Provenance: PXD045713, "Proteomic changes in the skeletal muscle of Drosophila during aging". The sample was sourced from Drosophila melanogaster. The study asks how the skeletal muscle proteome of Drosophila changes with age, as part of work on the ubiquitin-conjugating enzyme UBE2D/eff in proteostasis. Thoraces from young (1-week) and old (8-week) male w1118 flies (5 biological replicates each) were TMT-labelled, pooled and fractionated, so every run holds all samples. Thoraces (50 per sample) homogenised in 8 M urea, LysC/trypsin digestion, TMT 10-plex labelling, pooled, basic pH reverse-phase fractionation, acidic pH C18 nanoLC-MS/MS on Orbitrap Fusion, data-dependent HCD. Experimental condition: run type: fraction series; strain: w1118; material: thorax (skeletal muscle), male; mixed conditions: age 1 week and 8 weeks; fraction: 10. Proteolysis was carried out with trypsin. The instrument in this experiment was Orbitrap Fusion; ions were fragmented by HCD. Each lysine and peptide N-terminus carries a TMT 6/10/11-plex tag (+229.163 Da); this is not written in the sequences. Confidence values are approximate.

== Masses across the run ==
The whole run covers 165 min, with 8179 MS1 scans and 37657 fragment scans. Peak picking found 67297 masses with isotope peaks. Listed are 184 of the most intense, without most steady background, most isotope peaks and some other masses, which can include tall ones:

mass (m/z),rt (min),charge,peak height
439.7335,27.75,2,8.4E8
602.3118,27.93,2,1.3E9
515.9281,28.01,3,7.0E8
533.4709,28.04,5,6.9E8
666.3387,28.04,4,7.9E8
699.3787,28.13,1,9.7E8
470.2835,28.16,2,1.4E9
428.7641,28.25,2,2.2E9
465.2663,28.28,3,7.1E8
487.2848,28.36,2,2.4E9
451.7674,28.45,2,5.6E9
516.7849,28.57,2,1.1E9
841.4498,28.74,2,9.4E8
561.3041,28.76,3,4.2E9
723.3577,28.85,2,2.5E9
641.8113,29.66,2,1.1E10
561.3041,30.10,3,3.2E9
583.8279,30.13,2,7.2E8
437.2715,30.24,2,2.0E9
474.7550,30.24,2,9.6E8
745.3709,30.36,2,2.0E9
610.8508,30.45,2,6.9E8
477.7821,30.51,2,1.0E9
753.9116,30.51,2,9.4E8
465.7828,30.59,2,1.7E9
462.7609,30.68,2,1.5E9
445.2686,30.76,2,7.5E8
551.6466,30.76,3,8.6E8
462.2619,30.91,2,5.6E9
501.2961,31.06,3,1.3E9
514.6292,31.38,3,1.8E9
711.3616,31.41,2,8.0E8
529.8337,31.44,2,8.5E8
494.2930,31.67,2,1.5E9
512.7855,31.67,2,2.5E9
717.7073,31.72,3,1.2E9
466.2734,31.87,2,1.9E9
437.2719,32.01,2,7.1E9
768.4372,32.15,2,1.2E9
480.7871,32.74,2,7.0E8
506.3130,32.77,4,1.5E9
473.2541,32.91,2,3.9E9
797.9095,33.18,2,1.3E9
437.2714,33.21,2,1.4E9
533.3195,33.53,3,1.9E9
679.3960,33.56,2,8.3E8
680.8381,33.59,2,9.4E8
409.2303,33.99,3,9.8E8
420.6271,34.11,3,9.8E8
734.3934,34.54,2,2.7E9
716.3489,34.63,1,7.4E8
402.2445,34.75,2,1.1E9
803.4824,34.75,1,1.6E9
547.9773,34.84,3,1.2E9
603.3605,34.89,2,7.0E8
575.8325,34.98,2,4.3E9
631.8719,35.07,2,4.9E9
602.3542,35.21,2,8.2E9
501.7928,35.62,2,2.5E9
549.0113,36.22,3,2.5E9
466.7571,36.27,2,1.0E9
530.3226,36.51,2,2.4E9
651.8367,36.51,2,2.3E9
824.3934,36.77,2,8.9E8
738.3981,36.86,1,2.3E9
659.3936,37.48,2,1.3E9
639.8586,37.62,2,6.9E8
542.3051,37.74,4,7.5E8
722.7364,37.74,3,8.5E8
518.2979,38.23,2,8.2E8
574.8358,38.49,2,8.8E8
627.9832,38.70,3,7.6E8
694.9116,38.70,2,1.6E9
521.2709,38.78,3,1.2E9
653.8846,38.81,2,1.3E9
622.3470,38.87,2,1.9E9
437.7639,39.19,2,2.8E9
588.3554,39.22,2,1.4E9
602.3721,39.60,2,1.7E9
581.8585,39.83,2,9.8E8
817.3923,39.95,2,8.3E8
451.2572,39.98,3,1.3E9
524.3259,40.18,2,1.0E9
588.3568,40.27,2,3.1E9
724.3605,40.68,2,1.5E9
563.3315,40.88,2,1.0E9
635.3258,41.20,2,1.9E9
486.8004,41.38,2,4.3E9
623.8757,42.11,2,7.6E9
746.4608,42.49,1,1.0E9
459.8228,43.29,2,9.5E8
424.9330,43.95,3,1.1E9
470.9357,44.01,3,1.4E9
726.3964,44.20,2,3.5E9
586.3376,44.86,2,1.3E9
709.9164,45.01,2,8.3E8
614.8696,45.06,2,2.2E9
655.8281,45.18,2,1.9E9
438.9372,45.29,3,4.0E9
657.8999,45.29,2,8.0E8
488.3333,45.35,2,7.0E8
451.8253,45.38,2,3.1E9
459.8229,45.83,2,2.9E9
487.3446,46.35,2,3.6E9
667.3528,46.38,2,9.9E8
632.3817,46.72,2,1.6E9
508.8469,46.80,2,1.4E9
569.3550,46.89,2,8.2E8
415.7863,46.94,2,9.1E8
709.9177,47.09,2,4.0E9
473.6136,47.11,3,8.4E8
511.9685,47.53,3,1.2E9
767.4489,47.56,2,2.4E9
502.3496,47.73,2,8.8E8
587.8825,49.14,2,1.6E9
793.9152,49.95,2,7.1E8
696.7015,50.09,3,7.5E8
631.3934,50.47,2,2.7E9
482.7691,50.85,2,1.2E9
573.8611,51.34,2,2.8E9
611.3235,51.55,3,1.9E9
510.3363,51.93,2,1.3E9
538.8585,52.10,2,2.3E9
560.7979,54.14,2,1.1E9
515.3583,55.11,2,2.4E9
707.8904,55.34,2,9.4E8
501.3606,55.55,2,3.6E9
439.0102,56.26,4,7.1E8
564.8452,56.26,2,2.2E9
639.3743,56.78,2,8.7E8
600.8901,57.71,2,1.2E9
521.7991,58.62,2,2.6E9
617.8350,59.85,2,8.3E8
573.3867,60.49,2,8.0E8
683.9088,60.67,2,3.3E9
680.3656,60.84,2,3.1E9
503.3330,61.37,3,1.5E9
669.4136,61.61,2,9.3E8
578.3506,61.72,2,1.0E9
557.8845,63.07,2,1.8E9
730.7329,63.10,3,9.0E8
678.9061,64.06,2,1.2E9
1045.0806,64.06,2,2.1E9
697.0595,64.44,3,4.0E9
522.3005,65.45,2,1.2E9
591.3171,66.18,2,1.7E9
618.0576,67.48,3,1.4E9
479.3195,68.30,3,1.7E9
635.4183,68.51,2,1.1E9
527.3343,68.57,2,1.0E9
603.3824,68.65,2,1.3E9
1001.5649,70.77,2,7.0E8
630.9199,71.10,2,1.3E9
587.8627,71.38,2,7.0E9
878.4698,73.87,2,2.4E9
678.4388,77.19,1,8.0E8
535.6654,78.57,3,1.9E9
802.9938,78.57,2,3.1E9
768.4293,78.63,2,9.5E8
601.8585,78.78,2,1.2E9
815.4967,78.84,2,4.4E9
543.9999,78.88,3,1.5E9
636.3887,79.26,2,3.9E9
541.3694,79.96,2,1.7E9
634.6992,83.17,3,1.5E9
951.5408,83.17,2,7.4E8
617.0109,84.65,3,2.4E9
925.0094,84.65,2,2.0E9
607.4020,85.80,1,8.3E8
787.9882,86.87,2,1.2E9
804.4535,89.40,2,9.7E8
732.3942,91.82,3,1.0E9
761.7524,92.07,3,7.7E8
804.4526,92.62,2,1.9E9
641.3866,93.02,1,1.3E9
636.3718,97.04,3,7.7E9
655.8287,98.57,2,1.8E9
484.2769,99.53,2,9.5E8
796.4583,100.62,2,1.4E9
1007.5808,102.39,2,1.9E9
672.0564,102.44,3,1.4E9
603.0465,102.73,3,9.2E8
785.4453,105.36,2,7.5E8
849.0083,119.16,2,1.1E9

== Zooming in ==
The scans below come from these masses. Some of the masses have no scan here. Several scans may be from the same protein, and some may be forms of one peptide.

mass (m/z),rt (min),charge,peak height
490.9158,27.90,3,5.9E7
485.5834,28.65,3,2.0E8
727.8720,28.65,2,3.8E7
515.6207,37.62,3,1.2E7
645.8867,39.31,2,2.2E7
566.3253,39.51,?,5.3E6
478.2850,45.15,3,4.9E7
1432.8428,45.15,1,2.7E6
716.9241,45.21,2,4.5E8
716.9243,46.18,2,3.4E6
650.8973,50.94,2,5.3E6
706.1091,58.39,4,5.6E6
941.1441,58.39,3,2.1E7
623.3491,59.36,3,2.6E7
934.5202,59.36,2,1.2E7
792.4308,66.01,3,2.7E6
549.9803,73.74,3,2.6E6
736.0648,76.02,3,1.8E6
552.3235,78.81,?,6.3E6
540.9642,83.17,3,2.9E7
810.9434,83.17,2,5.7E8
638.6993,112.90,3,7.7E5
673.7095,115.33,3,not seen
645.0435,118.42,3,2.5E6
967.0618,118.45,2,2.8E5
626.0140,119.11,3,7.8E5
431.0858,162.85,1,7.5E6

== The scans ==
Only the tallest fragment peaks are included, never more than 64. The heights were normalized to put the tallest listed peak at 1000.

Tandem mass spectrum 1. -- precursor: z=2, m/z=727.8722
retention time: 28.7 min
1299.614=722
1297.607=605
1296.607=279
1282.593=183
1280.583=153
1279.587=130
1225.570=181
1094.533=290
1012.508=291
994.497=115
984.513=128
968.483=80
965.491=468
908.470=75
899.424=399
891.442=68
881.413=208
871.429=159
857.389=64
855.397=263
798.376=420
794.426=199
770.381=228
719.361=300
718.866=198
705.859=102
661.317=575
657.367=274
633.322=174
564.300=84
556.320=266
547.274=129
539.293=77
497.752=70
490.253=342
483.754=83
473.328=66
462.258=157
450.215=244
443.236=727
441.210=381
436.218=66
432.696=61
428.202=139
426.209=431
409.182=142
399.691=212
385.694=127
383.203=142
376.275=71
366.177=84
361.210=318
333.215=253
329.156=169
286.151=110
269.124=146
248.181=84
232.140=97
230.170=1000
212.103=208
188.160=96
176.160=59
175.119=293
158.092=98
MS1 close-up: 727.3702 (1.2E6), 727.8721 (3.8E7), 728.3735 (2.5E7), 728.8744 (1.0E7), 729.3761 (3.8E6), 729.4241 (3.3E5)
Candidate sequences:
1. MEGNHTLPNGR	99%
Fragment matches: {"158.092": "y1-17", "175.119": "y1", "212.103": "int. PN", "230.170": "tag ion", "232.140": "y2", "269.124": "int. PNG", "329.156": "y3-17", "333.215": "a1", "361.210": "b1", "399.691": "b5^2", "426.209": "y4-17", "441.210": "b6-18^2", "443.236": "y4", "450.215": "b6^2", "462.258": "a2", "490.253": "b2", "497.752": "b7-18^2", "539.293": "y5-17", "547.274": "b3", "556.320": "y5", "633.322": "a4", "657.367": "y6", "661.317": "b4", "718.866": "prec-18^2", "719.361": "prec-17^2", "770.381": "a5", "794.426": "y7", "798.376": "b5", "871.429": "a6", "881.413": "b6-18", "891.442": "y8-17", "899.424": "b6", "908.470": "y8", "965.491": "y9", "984.513": "a7", "994.497": "b7-18", "1012.508": "b7", "1094.533": "y10"}

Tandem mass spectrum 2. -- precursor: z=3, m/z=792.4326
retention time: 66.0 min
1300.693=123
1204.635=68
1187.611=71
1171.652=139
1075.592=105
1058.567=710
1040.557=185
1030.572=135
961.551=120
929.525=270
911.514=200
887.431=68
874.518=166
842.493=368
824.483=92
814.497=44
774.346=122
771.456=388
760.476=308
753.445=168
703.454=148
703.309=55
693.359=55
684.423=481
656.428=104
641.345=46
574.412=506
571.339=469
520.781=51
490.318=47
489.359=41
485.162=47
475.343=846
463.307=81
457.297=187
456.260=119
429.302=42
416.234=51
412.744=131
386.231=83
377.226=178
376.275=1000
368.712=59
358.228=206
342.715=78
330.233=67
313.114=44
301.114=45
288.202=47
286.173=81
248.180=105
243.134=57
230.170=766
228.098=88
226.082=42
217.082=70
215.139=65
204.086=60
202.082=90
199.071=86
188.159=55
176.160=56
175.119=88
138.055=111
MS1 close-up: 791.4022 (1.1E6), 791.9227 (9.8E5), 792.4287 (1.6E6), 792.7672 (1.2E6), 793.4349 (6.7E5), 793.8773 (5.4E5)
Candidate sequences:
1. QVNLSASEIENSNGEVVK	99%
Fragment matches: {"199.071": "int. SE-18", "202.082": "int. NS", "215.139": "int. EI-28", "217.082": "int. SE", "230.170": "tag ion", "243.134": "int. EI", "301.114": "int. NGE", "330.233": "a1", "358.228": "b1", "376.275": "y1", "429.302": "a2", "457.297": "b2", "475.343": "y2", "571.339": "b3", "574.412": "y3", "656.428": "a4", "684.423": "b4", "703.454": "y4", "753.445": "b5-18", "760.476": "y5", "771.456": "b5", "814.497": "a6", "824.483": "b6-18", "842.493": "b6", "874.518": "y6", "911.514": "b7-18", "929.525": "b7", "961.551": "y7", "1030.572": "a8", "1040.557": "b8-18", "1058.567": "b8", "1075.592": "y8", "1171.652": "b9", "1187.611": "y9-17", "1204.635": "y9", "1300.693": "b10"}

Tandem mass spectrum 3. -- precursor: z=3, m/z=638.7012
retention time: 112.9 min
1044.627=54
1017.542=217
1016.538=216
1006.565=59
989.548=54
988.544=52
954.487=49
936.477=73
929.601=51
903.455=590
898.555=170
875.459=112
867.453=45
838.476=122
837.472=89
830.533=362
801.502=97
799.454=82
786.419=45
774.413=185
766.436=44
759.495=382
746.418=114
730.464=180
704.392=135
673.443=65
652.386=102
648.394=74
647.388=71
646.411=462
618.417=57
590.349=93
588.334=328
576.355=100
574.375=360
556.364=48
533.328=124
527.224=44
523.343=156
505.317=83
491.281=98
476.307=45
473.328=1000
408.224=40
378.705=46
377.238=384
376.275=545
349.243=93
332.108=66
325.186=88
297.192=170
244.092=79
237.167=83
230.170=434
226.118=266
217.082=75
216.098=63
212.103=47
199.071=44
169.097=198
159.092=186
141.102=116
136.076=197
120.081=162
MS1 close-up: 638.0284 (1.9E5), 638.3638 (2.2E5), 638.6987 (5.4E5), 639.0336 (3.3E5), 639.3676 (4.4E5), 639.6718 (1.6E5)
Candidate sequences:
1. FPNWELPAGVTPK	99%
Fragment matches: {"120.081": "imm F", "141.102": "int. PA-28", "159.092": "imm W", "169.097": "int. PA", "212.103": "int. PN", "226.118": "int. PAG", "230.170": "tag ion", "237.167": "y2^2", "325.186": "int. PAGV", "349.243": "a1", "376.275": "y1", "377.238": "b1", "473.328": "y2", "527.224": "int. PNWE", "556.364": "y3-18", "574.375": "y3", "588.334": "b3", "673.443": "y4", "730.464": "y5", "746.418": "a4", "774.413": "b4", "801.502": "y6", "875.459": "a5", "898.555": "y7", "903.455": "b5", "988.544": "a6", "989.548": "a6 M+1", "1016.538": "b6", "1017.542": "b6 M+1"}
Further peaks fit a co-eluting peptide: YM(+15.99)ILAPAIM(+15.99)AAEK (3+), giving y2 505.317, y3 576.355, y4 647.388, b4 766.436, b5 837.472

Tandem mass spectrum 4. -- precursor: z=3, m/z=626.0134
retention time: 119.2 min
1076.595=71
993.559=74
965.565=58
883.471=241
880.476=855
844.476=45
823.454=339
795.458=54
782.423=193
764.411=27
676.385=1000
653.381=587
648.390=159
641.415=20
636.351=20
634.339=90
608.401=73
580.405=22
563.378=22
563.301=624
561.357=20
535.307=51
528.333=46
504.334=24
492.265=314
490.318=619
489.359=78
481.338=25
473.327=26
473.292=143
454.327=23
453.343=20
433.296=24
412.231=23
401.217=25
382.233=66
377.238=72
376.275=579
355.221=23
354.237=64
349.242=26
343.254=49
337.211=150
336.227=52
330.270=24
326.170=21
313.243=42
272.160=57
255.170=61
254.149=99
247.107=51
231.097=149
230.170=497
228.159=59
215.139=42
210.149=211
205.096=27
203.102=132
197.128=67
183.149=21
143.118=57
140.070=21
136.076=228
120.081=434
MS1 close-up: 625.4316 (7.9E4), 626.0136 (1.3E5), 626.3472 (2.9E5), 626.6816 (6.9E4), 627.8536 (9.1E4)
Candidate sequences:
1. FDAIFGITEYNK	99%
Fragment matches: {"120.081": "imm F", "136.076": "imm Y", "197.128": "int. IT-18", "203.102": "int. TE-28", "205.096": "int. FG", "215.139": "int. IT", "230.170": "tag ion", "231.097": "int. TE", "254.149": "int. GIT-18", "272.160": "int. GIT", "349.242": "a1", "376.275": "y1", "377.238": "b1", "473.292": "y2-17", "490.318": "y2", "492.265": "b2", "535.307": "a3", "563.301": "b3", "636.351": "y3-17", "648.390": "a4", "653.381": "y3", "676.385": "b4", "764.411": "y4-18", "782.423": "y4", "795.458": "a5", "823.454": "b5", "880.476": "b6", "883.471": "y5", "965.565": "a7", "993.559": "b7", "1076.595": "b8-18"}

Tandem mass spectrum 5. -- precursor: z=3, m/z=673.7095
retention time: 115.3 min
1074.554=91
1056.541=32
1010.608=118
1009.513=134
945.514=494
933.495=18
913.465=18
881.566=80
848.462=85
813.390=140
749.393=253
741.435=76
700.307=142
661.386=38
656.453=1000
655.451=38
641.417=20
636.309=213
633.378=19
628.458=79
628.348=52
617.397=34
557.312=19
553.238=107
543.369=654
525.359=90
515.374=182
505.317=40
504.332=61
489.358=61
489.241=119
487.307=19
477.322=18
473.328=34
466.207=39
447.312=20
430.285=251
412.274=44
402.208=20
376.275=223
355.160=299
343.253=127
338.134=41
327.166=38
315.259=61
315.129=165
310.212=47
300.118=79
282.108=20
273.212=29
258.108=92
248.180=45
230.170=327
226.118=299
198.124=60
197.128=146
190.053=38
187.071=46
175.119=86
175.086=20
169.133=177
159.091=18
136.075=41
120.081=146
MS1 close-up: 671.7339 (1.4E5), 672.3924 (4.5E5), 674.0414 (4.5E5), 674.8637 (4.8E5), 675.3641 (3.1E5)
Candidate sequences:
1. ISIIPQEPVLFSGSM(+15.99)R	99%
Fragment matches: {"120.081": "imm F", "169.133": "int. PV-28", "175.119": "y1", "197.128": "int. PV", "198.124": "int. PQ-28", "226.118": "int. PQ", "230.170": "tag ion", "258.108": "int. QE", "310.212": "int. PVL", "315.259": "a1", "343.253": "b1", "355.160": "int. PQE", "402.208": "y4-64", "412.274": "b2-18", "430.285": "b2", "466.207": "y4", "489.241": "y5-64", "515.374": "a3", "525.359": "b3-18", "543.369": "b3", "553.238": "y5", "628.458": "a4", "636.309": "y6-64", "656.453": "b4", "700.307": "y6", "749.393": "y7-64", "813.390": "y7", "848.462": "y8-64", "881.566": "b6", "945.514": "y9-64", "1009.513": "y9", "1010.608": "b7", "1074.554": "y10-64"}

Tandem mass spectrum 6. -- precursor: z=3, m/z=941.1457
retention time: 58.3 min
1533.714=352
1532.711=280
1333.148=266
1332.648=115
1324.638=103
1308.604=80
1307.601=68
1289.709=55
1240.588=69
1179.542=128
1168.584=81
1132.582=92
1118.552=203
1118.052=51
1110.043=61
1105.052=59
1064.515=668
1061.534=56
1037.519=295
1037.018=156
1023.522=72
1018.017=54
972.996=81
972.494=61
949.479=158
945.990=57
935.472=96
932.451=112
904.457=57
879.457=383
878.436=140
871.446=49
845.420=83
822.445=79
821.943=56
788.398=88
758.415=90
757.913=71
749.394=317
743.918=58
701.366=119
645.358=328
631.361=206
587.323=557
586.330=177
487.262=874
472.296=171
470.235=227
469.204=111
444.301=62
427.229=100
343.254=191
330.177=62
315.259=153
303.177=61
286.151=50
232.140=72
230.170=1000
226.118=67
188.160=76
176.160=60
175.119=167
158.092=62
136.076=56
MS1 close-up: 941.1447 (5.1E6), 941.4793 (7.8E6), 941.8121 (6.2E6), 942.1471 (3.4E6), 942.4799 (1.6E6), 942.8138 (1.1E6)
Candidate sequences:
1. LEDNSGSKPQQDWEYVPSAGR	99%
Fragment matches: {"136.076": "imm Y", "158.092": "y1-17", "175.119": "y1", "226.118": "int. PQ", "230.170": "tag ion", "232.140": "y2", "286.151": "y3-17", "303.177": "y3", "315.259": "a1", "343.254": "b1", "444.301": "a2", "469.204": "int. PQQD", "470.235": "y5-17", "472.296": "b2", "487.262": "y5", "586.330": "y6", "587.323": "b3", "645.358": "b8^2", "701.366": "b4", "749.394": "y7", "757.913": "b10^2", "758.415": "b10^2 M+1", "788.398": "b5", "821.943": "b11^2", "822.445": "b11^2 M+1", "845.420": "b6", "878.436": "y8", "879.457": "b12^2", "904.457": "a7", "932.451": "b7", "935.472": "prec-17^3", "972.494": "b13^2", "972.996": "b13^2 M+1", "1037.018": "b14^2", "1037.519": "b14^2 M+1", "1064.515": "y9", "1110.043": "b15-17^2", "1118.052": "y18^2", "1118.552": "b15^2", "1179.542": "y10", "1289.709": "b8", "1307.601": "y11", "1308.604": "y11 M+1", "1532.711": "y13", "1533.714": "y13 M+1"}

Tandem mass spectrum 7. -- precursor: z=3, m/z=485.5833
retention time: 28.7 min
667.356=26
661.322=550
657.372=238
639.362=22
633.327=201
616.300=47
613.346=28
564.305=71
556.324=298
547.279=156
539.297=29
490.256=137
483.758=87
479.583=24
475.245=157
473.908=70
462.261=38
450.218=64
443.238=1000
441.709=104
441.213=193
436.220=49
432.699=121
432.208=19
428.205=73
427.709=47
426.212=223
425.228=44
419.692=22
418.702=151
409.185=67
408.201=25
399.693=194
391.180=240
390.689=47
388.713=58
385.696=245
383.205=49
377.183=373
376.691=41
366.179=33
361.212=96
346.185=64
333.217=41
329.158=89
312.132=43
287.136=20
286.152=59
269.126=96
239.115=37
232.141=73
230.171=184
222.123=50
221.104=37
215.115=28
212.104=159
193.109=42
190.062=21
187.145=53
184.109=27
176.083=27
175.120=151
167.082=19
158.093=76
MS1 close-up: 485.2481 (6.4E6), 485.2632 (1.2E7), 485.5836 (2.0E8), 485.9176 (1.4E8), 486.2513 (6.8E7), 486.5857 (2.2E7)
The same neutral mass as scan 1, in a different charge state and at about the same time. Recurring here: scan 1's b4, b5^2, b6^2, y1, y2, y4, y5 and y6.
Candidate sequences:
1. MEGNHTLPNGR	99%
Fragment matches: {"158.093": "y1-17", "175.120": "y1", "184.109": "int. PN-28", "212.104": "int. PN", "215.115": "y2-17", "221.104": "int. HT-18", "222.123": "y4^2", "230.171": "tag ion", "232.141": "y2", "239.115": "int. HT", "269.126": "int. PNG", "329.158": "y3-17", "333.217": "a1", "346.185": "y3", "361.212": "b1", "388.713": "y7-18^2", "390.689": "b5-18^2", "391.180": "b5-17^2", "399.693": "b5^2", "425.228": "y4-18", "426.212": "y4-17", "441.213": "b6-18^2", "441.709": "b6-17^2", "443.238": "y4", "450.218": "b6^2", "462.261": "a2", "479.583": "prec-18^3", "490.256": "b2", "539.297": "y5-17", "547.279": "b3", "556.324": "y5", "633.327": "a4", "639.362": "y6-18", "657.372": "y6", "661.322": "b4"}

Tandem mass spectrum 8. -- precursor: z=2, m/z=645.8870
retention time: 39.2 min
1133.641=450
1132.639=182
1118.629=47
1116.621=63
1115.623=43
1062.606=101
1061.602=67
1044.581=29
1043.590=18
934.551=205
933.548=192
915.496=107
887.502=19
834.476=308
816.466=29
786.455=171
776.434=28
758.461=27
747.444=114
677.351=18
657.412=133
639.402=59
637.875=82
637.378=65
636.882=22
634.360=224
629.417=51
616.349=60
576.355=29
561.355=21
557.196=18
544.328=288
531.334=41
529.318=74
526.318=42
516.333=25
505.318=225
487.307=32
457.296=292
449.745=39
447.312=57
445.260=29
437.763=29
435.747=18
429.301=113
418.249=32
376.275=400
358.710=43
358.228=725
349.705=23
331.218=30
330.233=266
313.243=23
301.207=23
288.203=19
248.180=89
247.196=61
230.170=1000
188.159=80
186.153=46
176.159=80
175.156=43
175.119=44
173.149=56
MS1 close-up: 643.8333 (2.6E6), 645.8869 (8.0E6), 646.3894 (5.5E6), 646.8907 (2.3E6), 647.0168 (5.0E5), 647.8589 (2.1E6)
Candidate sequences:
1. QVSIEEK	99%
Fragment matches: {"230.170": "tag ion", "330.233": "a1", "358.228": "b1", "376.275": "y1", "429.301": "a2", "457.296": "b2", "487.307": "y2-18", "505.318": "y2", "516.333": "a3", "526.318": "b3-18", "544.328": "b3", "616.349": "y3-18", "629.417": "a4", "634.360": "y3", "636.882": "prec-18^2", "637.378": "prec-17^2", "637.875": "prec-17^2 M+1", "639.402": "b4-18", "657.412": "b4", "747.444": "y4", "758.461": "a5", "786.455": "b5", "816.466": "y5-18", "834.476": "y5", "887.502": "a6", "915.496": "b6", "933.548": "y6", "934.551": "y6 M+1"}

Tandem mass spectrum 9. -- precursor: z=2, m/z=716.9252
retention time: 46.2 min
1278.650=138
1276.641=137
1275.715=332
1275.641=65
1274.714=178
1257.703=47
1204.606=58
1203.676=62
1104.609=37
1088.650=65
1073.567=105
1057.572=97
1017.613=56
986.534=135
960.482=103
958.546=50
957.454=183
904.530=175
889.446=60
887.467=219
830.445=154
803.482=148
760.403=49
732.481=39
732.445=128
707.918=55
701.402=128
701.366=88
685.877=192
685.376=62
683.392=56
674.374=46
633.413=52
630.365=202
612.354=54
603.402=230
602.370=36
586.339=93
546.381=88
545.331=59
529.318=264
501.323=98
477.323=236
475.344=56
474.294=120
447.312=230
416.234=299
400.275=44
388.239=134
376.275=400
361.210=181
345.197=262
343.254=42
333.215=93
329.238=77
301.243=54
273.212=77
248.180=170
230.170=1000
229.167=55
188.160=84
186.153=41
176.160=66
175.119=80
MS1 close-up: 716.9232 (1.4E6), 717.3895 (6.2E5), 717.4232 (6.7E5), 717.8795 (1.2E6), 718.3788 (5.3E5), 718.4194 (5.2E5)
Candidate sequences:
1. VAADDVSAVK	99%
Fragment matches: {"230.170": "tag ion", "301.243": "a1", "329.238": "b1", "376.275": "y1", "400.275": "b2", "475.344": "y2", "546.381": "y3", "586.339": "b4", "633.413": "y4", "701.366": "b5", "707.918": "prec-18^2", "732.481": "y5", "887.467": "b7", "1057.572": "b9", "1104.609": "y9"}

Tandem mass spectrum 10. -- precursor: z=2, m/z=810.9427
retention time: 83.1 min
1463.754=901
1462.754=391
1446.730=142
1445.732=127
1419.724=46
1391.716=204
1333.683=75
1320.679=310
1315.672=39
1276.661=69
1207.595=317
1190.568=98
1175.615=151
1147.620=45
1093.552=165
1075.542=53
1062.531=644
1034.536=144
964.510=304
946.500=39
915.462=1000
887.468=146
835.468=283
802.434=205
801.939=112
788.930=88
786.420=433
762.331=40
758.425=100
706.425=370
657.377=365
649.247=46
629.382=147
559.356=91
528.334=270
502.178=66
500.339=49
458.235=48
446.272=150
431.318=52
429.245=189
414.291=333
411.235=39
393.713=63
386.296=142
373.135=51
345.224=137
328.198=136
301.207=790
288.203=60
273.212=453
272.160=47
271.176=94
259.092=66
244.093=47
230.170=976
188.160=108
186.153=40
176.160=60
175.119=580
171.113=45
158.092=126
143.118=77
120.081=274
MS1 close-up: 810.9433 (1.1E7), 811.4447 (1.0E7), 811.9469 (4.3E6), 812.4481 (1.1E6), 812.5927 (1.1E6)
Candidate sequences:
1. ALNEEEFITGIR	99%
Fragment matches: {"120.081": "imm F", "143.118": "int. GI-28", "158.092": "y1-17", "171.113": "int. GI", "175.119": "y1", "230.170": "tag ion", "244.093": "int. NE", "259.092": "int. EE", "271.176": "y2-17", "272.160": "int. ITG", "273.212": "a1", "288.203": "y2", "301.207": "b1", "328.198": "y3-17", "345.224": "y3", "373.135": "int. NEE", "386.296": "a2", "414.291": "b2", "429.245": "y4-17", "446.272": "y4", "500.339": "a3", "502.178": "int. NEEE", "528.334": "b3", "559.356": "y5", "629.382": "a4", "657.377": "b4", "706.425": "y6", "758.425": "a5", "786.420": "b5", "801.939": "prec-18^2", "802.434": "prec-17^2", "835.468": "y7", "887.468": "a6", "915.462": "b6", "946.500": "y8-18", "964.510": "y8", "1034.536": "a7", "1062.531": "b7", "1075.542": "y9-18", "1093.552": "y9", "1147.620": "a8", "1175.615": "b8", "1190.568": "y10-17", "1207.595": "y10", "1276.661": "b9", "1315.672": "b10-18", "1320.679": "y11", "1333.683": "b10"}

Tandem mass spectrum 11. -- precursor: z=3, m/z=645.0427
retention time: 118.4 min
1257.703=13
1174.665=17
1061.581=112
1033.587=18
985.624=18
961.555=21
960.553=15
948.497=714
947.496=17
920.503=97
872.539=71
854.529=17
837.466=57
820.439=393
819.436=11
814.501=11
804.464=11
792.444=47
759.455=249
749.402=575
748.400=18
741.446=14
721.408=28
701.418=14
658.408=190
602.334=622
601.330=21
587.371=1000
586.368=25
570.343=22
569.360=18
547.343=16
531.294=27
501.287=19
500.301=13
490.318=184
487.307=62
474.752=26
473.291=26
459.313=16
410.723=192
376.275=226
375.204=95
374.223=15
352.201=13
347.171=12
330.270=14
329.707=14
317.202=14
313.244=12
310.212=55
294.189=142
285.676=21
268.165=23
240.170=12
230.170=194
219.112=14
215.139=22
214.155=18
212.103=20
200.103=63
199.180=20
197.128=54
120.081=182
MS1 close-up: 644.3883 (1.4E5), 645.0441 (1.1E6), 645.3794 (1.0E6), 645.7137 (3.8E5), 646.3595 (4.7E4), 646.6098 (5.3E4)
Candidate sequences:
1. SGLDFAQLLTAPNK	99%
Fragment matches: {"120.081": "imm F", "197.128": "int. LT-18", "200.103": "int. AQ", "212.103": "int. PN", "215.139": "int. LT", "219.112": "int. FA", "230.170": "tag ion", "285.676": "y3-17^2", "294.189": "y3^2", "317.202": "b1", "329.707": "y4^2", "347.171": "int. FAQ", "374.223": "b2", "376.275": "y1", "459.313": "a3", "473.291": "y2-17", "487.307": "b3", "490.318": "y2", "569.360": "y3-18", "570.343": "y3-17", "587.371": "y3", "602.334": "b4", "658.408": "y4", "721.408": "a5", "741.446": "y5-18", "749.402": "b5", "759.455": "y5", "792.444": "a6", "820.439": "b6", "854.529": "y6-18", "872.539": "y6", "920.503": "a7", "948.497": "b7", "985.624": "y7", "1033.587": "a8", "1061.581": "b8", "1174.665": "b9", "1257.703": "b10-18"}

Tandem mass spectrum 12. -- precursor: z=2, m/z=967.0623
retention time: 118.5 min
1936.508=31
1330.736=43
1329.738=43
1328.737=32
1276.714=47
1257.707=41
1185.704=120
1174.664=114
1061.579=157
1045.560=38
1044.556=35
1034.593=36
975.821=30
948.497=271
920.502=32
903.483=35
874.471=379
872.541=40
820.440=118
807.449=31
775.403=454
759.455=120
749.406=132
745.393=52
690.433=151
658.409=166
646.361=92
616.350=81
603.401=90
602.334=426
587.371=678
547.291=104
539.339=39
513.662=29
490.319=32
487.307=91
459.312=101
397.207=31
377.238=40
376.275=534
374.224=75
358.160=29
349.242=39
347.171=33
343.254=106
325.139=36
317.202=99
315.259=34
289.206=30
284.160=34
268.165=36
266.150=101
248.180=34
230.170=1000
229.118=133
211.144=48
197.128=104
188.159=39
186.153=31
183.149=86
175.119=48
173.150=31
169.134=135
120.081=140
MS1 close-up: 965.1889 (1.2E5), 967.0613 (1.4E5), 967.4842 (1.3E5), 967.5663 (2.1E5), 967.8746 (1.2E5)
The same neutral mass as scan 11, at another charge and at about the same time. Shared peaks include that scan's b8, b9, y1, y2, y3, y4, y5 and y6.
Candidate sequences:
1. SGLDFAQLLTAPNK	99%
Fragment matches: {"120.081": "imm F", "229.118": "int. LD", "230.170": "tag ion", "289.206": "a1", "317.202": "b1", "347.171": "int. FAQ", "374.224": "b2", "376.275": "y1", "459.312": "a3", "487.307": "b3", "490.319": "y2", "587.371": "y3", "602.334": "b4", "658.409": "y4", "749.406": "b5", "759.455": "y5", "820.440": "b6", "872.541": "y6", "920.502": "a7", "948.497": "b7", "1044.556": "b8-17", "1045.560": "b8-17 M+1", "1061.579": "b8", "1174.664": "b9", "1257.707": "b10-18", "1328.737": "b11-18", "1329.738": "b11-18 M+1", "1330.736": "b11-18 M+2"}

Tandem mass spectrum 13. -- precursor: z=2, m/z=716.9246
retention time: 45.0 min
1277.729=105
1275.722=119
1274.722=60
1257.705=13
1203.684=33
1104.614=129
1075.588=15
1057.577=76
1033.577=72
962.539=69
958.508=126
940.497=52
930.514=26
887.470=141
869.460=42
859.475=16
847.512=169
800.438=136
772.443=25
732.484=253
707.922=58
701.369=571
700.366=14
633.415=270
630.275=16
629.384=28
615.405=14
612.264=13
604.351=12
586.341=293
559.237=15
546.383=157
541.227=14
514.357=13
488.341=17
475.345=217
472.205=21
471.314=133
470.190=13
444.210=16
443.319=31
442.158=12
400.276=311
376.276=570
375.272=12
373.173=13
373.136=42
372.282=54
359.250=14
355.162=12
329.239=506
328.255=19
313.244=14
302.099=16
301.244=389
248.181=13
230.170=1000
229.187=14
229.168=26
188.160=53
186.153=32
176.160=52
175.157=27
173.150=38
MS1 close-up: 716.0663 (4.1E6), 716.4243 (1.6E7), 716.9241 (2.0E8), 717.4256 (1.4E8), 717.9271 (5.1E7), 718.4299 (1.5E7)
The same precursor as scan 9. Recurring here: scan 9's b7, b9, y1, y2, y3, y4, y5 and y9.
Candidate sequences:
1. VAADDVSAVK	99%
Fragment matches: {"230.170": "tag ion", "301.244": "a1", "302.099": "int. ADD", "329.239": "b1", "359.250": "y1-17", "372.282": "a2", "373.136": "int. AADD", "373.173": "int. DVSA", "376.276": "y1", "400.276": "b2", "443.319": "a3", "471.314": "b3", "475.345": "y2", "546.383": "y3", "586.341": "b4", "615.405": "y4-18", "633.415": "y4", "701.369": "b5", "707.922": "prec-18^2", "732.484": "y5", "772.443": "a6", "800.438": "b6", "847.512": "y6", "859.475": "a7", "869.460": "b7-18", "887.470": "b7", "930.514": "a8", "940.497": "b8-18", "958.508": "b8", "962.539": "y7", "1033.577": "y8", "1057.577": "b9", "1104.614": "y9"}

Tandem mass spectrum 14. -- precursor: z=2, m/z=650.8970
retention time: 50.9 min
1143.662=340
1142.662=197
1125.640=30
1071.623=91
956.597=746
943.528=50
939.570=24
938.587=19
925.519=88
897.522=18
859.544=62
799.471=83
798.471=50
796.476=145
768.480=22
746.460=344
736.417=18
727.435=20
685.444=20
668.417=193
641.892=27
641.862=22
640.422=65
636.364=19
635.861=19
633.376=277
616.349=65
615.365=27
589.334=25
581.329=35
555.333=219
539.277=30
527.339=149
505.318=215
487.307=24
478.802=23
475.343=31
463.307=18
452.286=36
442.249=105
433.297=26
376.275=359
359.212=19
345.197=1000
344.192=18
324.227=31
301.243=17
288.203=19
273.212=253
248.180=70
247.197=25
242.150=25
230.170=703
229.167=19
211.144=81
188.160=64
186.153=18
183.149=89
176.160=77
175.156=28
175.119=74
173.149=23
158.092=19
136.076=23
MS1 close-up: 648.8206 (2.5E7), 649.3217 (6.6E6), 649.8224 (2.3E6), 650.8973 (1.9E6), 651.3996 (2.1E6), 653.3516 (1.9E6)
Candidate sequences:
1. DPILQEK	99%
Fragment matches: {"183.149": "int. PI-28", "211.144": "int. PI", "230.170": "tag ion", "242.150": "int. LQ", "324.227": "int. PIL", "345.197": "b1", "376.275": "y1", "442.249": "b2", "452.286": "int. PILQ", "478.802": "y6^2", "487.307": "y2-18", "505.318": "y2", "527.339": "a3", "555.333": "b3", "581.329": "int. PILQE", "615.365": "y3-18", "616.349": "y3-17", "633.376": "y3", "640.422": "a4", "641.892": "prec-18^2", "668.417": "b4", "746.460": "y4", "768.480": "a5", "796.476": "b5", "859.544": "y5", "897.522": "a6", "925.519": "b6", "938.587": "y6-18", "939.570": "y6-17", "956.597": "y6"}

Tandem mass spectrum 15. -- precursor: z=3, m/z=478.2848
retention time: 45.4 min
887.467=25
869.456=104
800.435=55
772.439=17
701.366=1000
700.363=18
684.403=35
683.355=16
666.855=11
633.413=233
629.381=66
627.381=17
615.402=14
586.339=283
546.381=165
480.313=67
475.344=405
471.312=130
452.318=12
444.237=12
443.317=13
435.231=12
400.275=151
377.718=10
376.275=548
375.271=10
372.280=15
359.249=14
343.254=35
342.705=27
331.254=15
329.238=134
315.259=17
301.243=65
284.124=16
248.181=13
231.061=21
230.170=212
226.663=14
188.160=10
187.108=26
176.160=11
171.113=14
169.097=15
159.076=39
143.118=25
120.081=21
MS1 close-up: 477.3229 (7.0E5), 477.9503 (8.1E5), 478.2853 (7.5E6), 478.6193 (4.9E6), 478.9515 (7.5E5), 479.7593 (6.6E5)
The same neutral mass as scan 13, in a different charge state and at about the same time. The peaks in common include scan 13's b4, b5, b6, b7, y1, y2, y3 and y4.
Candidate sequences:
1. VAADDVSAVK	99%
Fragment matches: {"143.118": "int. AV-28", "159.076": "int. SA", "169.097": "int. VS-18", "171.113": "int. AV", "187.108": "int. VS", "230.170": "tag ion", "231.061": "int. DD", "301.243": "a1", "329.238": "b1", "359.249": "y1-17", "372.280": "a2", "376.275": "y1", "400.275": "b2", "443.317": "a3", "471.312": "b3", "475.344": "y2", "546.381": "y3", "586.339": "b4", "615.402": "y4-18", "633.413": "y4", "683.355": "b5-18", "701.366": "b5", "772.439": "a6", "800.435": "b6", "869.456": "b7-18", "887.467": "b7"}

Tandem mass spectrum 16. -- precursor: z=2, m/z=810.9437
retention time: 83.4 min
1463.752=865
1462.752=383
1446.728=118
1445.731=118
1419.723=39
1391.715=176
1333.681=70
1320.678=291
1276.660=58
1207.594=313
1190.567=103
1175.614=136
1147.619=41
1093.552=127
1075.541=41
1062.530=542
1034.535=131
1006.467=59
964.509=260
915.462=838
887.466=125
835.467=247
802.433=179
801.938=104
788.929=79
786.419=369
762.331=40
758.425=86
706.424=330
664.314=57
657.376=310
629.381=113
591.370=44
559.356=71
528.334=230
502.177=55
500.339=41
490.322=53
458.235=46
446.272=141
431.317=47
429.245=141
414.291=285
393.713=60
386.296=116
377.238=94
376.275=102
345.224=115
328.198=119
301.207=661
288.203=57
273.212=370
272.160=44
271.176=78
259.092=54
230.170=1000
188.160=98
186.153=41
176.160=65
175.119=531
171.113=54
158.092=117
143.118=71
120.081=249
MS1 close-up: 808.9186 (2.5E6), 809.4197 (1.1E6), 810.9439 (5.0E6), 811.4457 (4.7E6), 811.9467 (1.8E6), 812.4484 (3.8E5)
Same precursor as scan 10 and at about the same time. Shared peaks include that scan's y4, y5, y6, y7, y8, y9, y10 and y11.
Candidate sequences:
1. ALNEEEFITGIR	99%
Fragment matches: {"120.081": "imm F", "143.118": "int. GI-28", "158.092": "y1-17", "171.113": "int. GI", "175.119": "y1", "230.170": "tag ion", "259.092": "int. EE", "271.176": "y2-17", "272.160": "int. ITG", "273.212": "a1", "288.203": "y2", "301.207": "b1", "328.198": "y3-17", "345.224": "y3", "386.296": "a2", "414.291": "b2", "429.245": "y4-17", "446.272": "y4", "500.339": "a3", "502.177": "int. NEEE", "528.334": "b3", "559.356": "y5", "629.381": "a4", "657.376": "b4", "706.424": "y6", "758.425": "a5", "786.419": "b5", "801.938": "prec-18^2", "802.433": "prec-17^2", "835.467": "y7", "887.466": "a6", "915.462": "b6", "964.509": "y8", "1034.535": "a7", "1062.530": "b7", "1075.541": "y9-18", "1093.552": "y9", "1147.619": "a8", "1175.614": "b8", "1190.567": "y10-17", "1207.594": "y10", "1276.660": "b9", "1320.678": "y11", "1333.681": "b10"}

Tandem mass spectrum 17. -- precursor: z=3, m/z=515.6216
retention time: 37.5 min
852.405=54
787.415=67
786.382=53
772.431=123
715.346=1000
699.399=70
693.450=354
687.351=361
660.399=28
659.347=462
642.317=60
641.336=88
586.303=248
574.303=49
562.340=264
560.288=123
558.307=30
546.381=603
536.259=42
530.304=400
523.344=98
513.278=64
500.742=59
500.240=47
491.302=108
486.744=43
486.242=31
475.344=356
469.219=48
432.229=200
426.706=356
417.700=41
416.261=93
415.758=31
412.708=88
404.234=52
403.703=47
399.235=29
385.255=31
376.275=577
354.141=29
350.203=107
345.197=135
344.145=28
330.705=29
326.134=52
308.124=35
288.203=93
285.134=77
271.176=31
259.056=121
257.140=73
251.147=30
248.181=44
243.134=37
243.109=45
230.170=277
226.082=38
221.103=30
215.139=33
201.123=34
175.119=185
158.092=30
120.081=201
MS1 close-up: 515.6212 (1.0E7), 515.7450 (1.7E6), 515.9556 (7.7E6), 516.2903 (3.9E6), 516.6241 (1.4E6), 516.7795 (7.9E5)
Candidate sequences:
1. DSPGEHFAVK	99%
Fragment matches: {"120.081": "imm F", "230.170": "tag ion", "257.140": "int. HF-28", "285.134": "int. HF", "345.197": "b1", "376.275": "y1", "404.234": "a2", "415.758": "y5^2", "417.700": "b6-18^2", "426.706": "b6^2", "432.229": "b2", "475.344": "y2", "500.240": "b7^2", "500.742": "b7^2 M+1", "546.381": "y3", "558.307": "a4", "586.303": "b4", "687.351": "a5", "693.450": "y4", "715.346": "b5", "852.405": "b6"}

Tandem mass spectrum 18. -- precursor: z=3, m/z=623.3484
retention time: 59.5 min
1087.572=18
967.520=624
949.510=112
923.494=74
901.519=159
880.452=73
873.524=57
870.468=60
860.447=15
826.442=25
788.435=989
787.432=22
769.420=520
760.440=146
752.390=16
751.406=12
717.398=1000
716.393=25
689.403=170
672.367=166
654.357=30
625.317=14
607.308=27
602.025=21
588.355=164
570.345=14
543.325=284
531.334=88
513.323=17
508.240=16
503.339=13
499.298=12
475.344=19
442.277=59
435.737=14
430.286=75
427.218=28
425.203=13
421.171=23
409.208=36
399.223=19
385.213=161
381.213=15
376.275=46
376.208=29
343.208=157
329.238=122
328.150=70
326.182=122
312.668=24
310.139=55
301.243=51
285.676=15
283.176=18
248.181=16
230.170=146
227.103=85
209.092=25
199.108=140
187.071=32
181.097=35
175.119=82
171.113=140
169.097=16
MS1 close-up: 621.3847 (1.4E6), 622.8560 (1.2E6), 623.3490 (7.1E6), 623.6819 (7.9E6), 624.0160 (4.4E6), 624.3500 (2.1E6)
Candidate sequences:
1. VTTGEAIPTPETVPAR	99%
Fragment matches: {"169.097": "int. PA", "171.113": "int. PT-28", "175.119": "y1", "181.097": "int. PT-18", "187.071": "int. GE", "199.108": "int. PT", "209.092": "int. PE-18", "227.103": "int. PE", "230.170": "tag ion", "301.243": "a1", "310.139": "int. TPE-18", "326.182": "y3-17", "328.150": "int. TPE", "329.238": "b1", "343.208": "y3", "376.208": "y7-18^2", "385.213": "y7^2", "425.203": "int. PTPE", "427.218": "int. PETV", "430.286": "b2", "435.737": "y8^2", "442.277": "y4", "503.339": "a3", "513.323": "b3-18", "531.334": "b3", "543.325": "y5", "570.345": "b4-18", "588.355": "b4", "625.317": "int. PTPETV", "654.357": "y6-18", "672.367": "y6", "689.403": "a5", "717.398": "b5", "751.406": "y7-18", "752.390": "y7-17", "760.440": "a6", "769.420": "y7", "788.435": "b6", "870.468": "y8", "873.524": "a7", "901.519": "b7", "949.510": "y9-18", "967.520": "y9"}

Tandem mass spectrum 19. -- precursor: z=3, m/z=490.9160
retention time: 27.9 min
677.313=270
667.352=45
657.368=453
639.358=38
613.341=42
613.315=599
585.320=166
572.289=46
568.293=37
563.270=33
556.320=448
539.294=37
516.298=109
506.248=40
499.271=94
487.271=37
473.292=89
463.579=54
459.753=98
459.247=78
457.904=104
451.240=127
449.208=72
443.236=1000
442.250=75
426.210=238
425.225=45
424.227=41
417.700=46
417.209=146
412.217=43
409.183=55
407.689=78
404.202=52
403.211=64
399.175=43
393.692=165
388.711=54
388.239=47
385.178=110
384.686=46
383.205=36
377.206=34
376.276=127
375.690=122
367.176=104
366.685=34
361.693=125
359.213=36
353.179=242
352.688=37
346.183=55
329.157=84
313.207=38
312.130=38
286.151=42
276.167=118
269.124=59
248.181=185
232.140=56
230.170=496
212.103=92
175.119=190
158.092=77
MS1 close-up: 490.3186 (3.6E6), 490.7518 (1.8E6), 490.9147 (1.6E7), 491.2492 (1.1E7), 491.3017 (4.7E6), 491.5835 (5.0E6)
Compared with scan 1, the neutral mass is about 16.00 Da heavier. Shared peaks include that scan's y1, y2, y4, y5 and y6. Moved by the same mass, divided by the ion's charge: that scan's b1 to 377.206, b2 to 506.248, b3 to 563.270, b4 to 677.313, b5^2 to 407.689.
Candidate sequences:
1. M(+15.99)EGNHTLPNGR	99%
Fragment matches: {"158.092": "y1-17", "175.119": "y1", "212.103": "int. PN", "230.170": "tag ion", "232.140": "y2", "269.124": "int. PNG", "329.157": "y3-17", "346.183": "y3", "377.206": "b1", "388.711": "y7-18^2", "399.175": "b5-17^2", "407.689": "b5^2", "425.225": "y4-18", "426.210": "y4-17", "442.250": "b2-64", "443.236": "y4", "449.208": "b6-18^2", "499.271": "b3-64", "506.248": "b2", "539.294": "y5-17", "556.320": "y5", "563.270": "b3", "613.315": "b4-64", "639.358": "y6-18", "657.368": "y6", "677.313": "b4"}

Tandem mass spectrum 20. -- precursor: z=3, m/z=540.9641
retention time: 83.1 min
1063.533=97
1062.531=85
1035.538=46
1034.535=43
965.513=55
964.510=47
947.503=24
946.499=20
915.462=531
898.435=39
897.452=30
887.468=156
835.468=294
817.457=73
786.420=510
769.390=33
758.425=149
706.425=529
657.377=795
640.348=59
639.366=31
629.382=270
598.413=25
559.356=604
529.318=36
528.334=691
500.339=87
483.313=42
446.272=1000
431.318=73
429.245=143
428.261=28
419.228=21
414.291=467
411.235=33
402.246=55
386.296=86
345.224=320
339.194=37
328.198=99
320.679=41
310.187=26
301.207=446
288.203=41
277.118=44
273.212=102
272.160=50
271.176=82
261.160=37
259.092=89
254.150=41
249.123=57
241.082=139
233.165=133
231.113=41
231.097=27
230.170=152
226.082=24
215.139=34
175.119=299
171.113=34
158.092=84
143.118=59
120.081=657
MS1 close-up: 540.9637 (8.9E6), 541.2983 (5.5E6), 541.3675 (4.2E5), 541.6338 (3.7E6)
The same neutral mass as scan 10, in a different charge state and at about the same time. Recurring here: scan 10's y1, y2, y3, y4, y5, y6, y7 and y8.
Candidate sequences:
1. ALNEEEFITGIR	99%
Fragment matches: {"120.081": "imm F", "143.118": "int. GI-28", "158.092": "y1-17", "171.113": "int. GI", "175.119": "y1", "215.139": "int. IT", "230.170": "tag ion", "231.097": "int. EE-28", "233.165": "int. FI-28", "241.082": "int. EE-18", "249.123": "int. EF-28", "254.150": "int. ITG-18", "259.092": "int. EE", "261.160": "int. FI", "271.176": "y2-17", "272.160": "int. ITG", "273.212": "a1", "277.118": "int. EF", "288.203": "y2", "301.207": "b1", "328.198": "y3-17", "345.224": "y3", "386.296": "a2", "414.291": "b2", "419.228": "int. FITG", "428.261": "y4-18", "429.245": "y4-17", "446.272": "y4", "500.339": "a3", "528.334": "b3", "559.356": "y5", "629.382": "a4", "639.366": "b4-18", "640.348": "b4-17", "657.377": "b4", "706.425": "y6", "758.425": "a5", "769.390": "b5-17", "786.420": "b5", "817.457": "y7-18", "835.468": "y7", "887.468": "a6", "897.452": "b6-18", "898.435": "b6-17", "915.462": "b6", "946.499": "y8-18", "947.503": "y8-18 M+1", "964.510": "y8", "965.513": "y8 M+1", "1034.535": "a7", "1035.538": "a7 M+1", "1062.531": "b7", "1063.533": "b7 M+1"}

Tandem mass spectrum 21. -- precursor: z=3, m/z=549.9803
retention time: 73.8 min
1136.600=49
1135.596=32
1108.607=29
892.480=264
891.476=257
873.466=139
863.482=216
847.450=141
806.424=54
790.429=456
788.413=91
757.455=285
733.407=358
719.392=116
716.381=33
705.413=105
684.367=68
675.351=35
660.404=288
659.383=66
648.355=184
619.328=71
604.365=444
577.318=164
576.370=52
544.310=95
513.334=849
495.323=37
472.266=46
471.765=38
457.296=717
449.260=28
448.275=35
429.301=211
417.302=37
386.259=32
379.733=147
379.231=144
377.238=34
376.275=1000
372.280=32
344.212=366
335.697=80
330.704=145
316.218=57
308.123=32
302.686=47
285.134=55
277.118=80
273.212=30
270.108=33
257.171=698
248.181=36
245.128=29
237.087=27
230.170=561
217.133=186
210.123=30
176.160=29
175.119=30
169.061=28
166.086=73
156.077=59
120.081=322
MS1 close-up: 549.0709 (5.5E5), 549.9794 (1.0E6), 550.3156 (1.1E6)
Candidate sequences:
1. NIFEGTPFHK	99%
Fragment matches: {"120.081": "imm F", "217.133": "int. PF-28", "230.170": "tag ion", "245.128": "int. PF", "257.171": "y2^2", "277.118": "int. FE", "285.134": "int. FH", "316.218": "a1", "330.704": "y3^2", "344.212": "b1", "376.275": "y1", "379.231": "y4^2", "429.301": "a2", "449.260": "y6-18^2", "457.296": "b2", "495.323": "y2-18", "513.334": "y2", "576.370": "a3", "604.365": "b3", "660.404": "y3", "705.413": "a4", "716.381": "b4-17", "733.407": "b4", "757.455": "y4", "790.429": "b5", "863.482": "a6", "873.466": "b6-18", "891.476": "b6", "892.480": "b6 M+1", "1135.596": "b8"}

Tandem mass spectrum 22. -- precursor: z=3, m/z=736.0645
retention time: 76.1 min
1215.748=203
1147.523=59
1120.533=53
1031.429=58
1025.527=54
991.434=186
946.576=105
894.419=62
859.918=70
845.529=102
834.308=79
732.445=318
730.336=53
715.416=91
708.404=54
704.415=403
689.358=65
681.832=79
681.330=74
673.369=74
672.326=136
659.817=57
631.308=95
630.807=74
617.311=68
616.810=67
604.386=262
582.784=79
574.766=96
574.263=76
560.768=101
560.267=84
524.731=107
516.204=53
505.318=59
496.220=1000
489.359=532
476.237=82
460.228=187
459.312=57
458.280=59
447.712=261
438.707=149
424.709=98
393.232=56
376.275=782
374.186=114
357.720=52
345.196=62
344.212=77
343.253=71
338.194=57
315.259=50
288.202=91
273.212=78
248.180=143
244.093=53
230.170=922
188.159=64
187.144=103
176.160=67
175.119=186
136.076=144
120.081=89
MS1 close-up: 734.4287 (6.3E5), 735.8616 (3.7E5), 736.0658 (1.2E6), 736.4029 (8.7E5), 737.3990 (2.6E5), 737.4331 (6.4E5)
Candidate sequences:
1. MDRDEDGVITIQDLK	99%
Fragment matches: {"230.170": "tag ion", "244.093": "int. QD", "357.720": "y4-18^2", "374.186": "b4^2", "376.275": "y1", "438.707": "b5^2", "476.237": "b2", "489.359": "y2", "496.220": "b6^2", "516.204": "int. DRDE", "524.731": "b7^2", "574.263": "b8^2", "574.766": "b8^2 M+1", "604.386": "y3", "630.807": "b9^2", "631.308": "b9^2 M+1", "672.326": "b10-18^2", "681.330": "b10^2", "681.832": "b10^2 M+1", "715.416": "y4-17", "730.336": "b4-17", "732.445": "y4", "845.529": "y5", "946.576": "y6", "991.434": "b6", "1031.429": "b7-17", "1147.523": "b8", "1215.748": "y9"}

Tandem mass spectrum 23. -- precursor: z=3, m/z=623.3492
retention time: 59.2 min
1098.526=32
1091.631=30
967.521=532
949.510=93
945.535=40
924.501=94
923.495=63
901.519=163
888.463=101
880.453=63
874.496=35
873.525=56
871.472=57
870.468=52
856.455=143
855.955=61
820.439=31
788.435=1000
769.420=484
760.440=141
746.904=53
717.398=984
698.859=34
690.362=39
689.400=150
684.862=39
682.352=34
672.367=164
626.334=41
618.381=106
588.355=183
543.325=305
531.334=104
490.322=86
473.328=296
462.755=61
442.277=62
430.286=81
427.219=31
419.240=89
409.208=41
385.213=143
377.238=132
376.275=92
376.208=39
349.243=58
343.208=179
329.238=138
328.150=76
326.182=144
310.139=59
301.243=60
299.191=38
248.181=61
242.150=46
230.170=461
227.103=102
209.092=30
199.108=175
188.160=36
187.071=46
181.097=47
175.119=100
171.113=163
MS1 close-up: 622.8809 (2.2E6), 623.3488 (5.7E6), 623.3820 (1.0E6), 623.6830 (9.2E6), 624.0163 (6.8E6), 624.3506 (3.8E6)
The same precursor as scan 18 and at about the same time. Recurring here: scan 18's y3, y4, y5, y6, y7, y7^2, y8 and y9.
Candidate sequences:
1. VTTGEAIPTPETVPAR	99%
Fragment matches: {"171.113": "int. PT-28", "175.119": "y1", "181.097": "int. PT-18", "187.071": "int. GE", "199.108": "int. PT", "209.092": "int. PE-18", "227.103": "int. PE", "230.170": "tag ion", "301.243": "a1", "310.139": "int. TPE-18", "326.182": "y3-17", "328.150": "int. TPE", "329.238": "b1", "343.208": "y3", "376.208": "y7-18^2", "385.213": "y7^2", "427.219": "int. PETV", "430.286": "b2", "442.277": "y4", "531.334": "b3", "543.325": "y5", "588.355": "b4", "672.367": "y6", "689.400": "a5", "717.398": "b5", "760.440": "a6", "769.420": "y7", "788.435": "b6", "870.468": "y8", "871.472": "y8 M+1", "873.525": "a7", "901.519": "b7", "949.510": "y9-18", "967.521": "y9"}

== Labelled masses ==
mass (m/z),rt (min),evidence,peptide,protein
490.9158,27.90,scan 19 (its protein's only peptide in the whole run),M(+15.99)EGNHTLPNGR,sgg (rests on one peptide)
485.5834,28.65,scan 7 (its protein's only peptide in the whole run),MEGNHTLPNGR,sgg (rests on one peptide)
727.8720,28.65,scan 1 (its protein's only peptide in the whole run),MEGNHTLPNGR,sgg (rests on one peptide)
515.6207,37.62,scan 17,DSPGEHFAVK,CaMKI
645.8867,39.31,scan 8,QVSIEEK,CaMKI
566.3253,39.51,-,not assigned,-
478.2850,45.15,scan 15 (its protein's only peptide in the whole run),VAADDVSAVK,Bacc (rests on one peptide)
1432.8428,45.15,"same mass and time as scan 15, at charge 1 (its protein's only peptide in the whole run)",VAADDVSAVK,Bacc (rests on one peptide)
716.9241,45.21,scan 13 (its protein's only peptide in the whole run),VAADDVSAVK,Bacc (rests on one peptide)
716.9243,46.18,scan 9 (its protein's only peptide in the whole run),VAADDVSAVK,Bacc (rests on one peptide)
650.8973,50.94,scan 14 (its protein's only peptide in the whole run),DPILQEK,mahj (rests on one peptide)
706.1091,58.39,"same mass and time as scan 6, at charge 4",LEDNSGSKPQQDWEYVPSAGR,FI20725p1 (I7CDY4)
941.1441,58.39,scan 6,LEDNSGSKPQQDWEYVPSAGR,FI20725p1 (I7CDY4)
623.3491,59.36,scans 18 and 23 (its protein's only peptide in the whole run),VTTGEAIPTPETVPAR,endos (rests on one peptide)
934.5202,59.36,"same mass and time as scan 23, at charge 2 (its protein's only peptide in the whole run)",VTTGEAIPTPETVPAR,endos (rests on one peptide)
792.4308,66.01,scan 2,QVNLSASEIENSNGEVVK,FI20725p1 (I7CDY4)
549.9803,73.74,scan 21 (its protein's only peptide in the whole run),NIFEGTPFHK,mrj (rests on one peptide)
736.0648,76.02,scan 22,MDRDEDGVITIQDLK,GH08978p (Q86PF4)
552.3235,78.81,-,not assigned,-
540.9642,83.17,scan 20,ALNEEEFITGIR,GH08978p (Q86PF4)
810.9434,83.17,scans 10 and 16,ALNEEEFITGIR,GH08978p (Q86PF4)
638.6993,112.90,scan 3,FPNWELPAGVTPK,FI20725p1 (I7CDY4)
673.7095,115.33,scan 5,ISIIPQEPVLFSGSM(+15.99)R,Mrp4
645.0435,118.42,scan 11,SGLDFAQLLTAPNK,Mrp4
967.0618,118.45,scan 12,SGLDFAQLLTAPNK,Mrp4
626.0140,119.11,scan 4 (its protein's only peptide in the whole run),FDAIFGITEYNK,rad50 (rests on one peptide)
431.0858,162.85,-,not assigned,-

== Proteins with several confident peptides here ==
- Scans 2, 3 and 6: 3 peptides of FI20725p1 (CG15293-RA, I7CDY4). These scans cover residues 110-130, 157-169 and 296-313 of its 346 residues.
- Scans 5, 11 and 12: 2 peptides of Multidrug resistance protein 4 (Mrp4, Q9VGM1). These scans cover residues 635-648 and 1131-1146 of its 1316 residues.
- Scans 8 and 17: 2 peptides of Calcium/calmodulin-dependent protein kinase type 1 (CaMKI, Q7JMV3). These scans cover residues 24-30 and 52-61 of its 405 residues.
- Scans 10, 16, 20 and 22: 2 peptides of GH08978p (Dmel\CG10126, Q86PF4). These scans cover residues 76-87 and 141-155 of its 227 residues.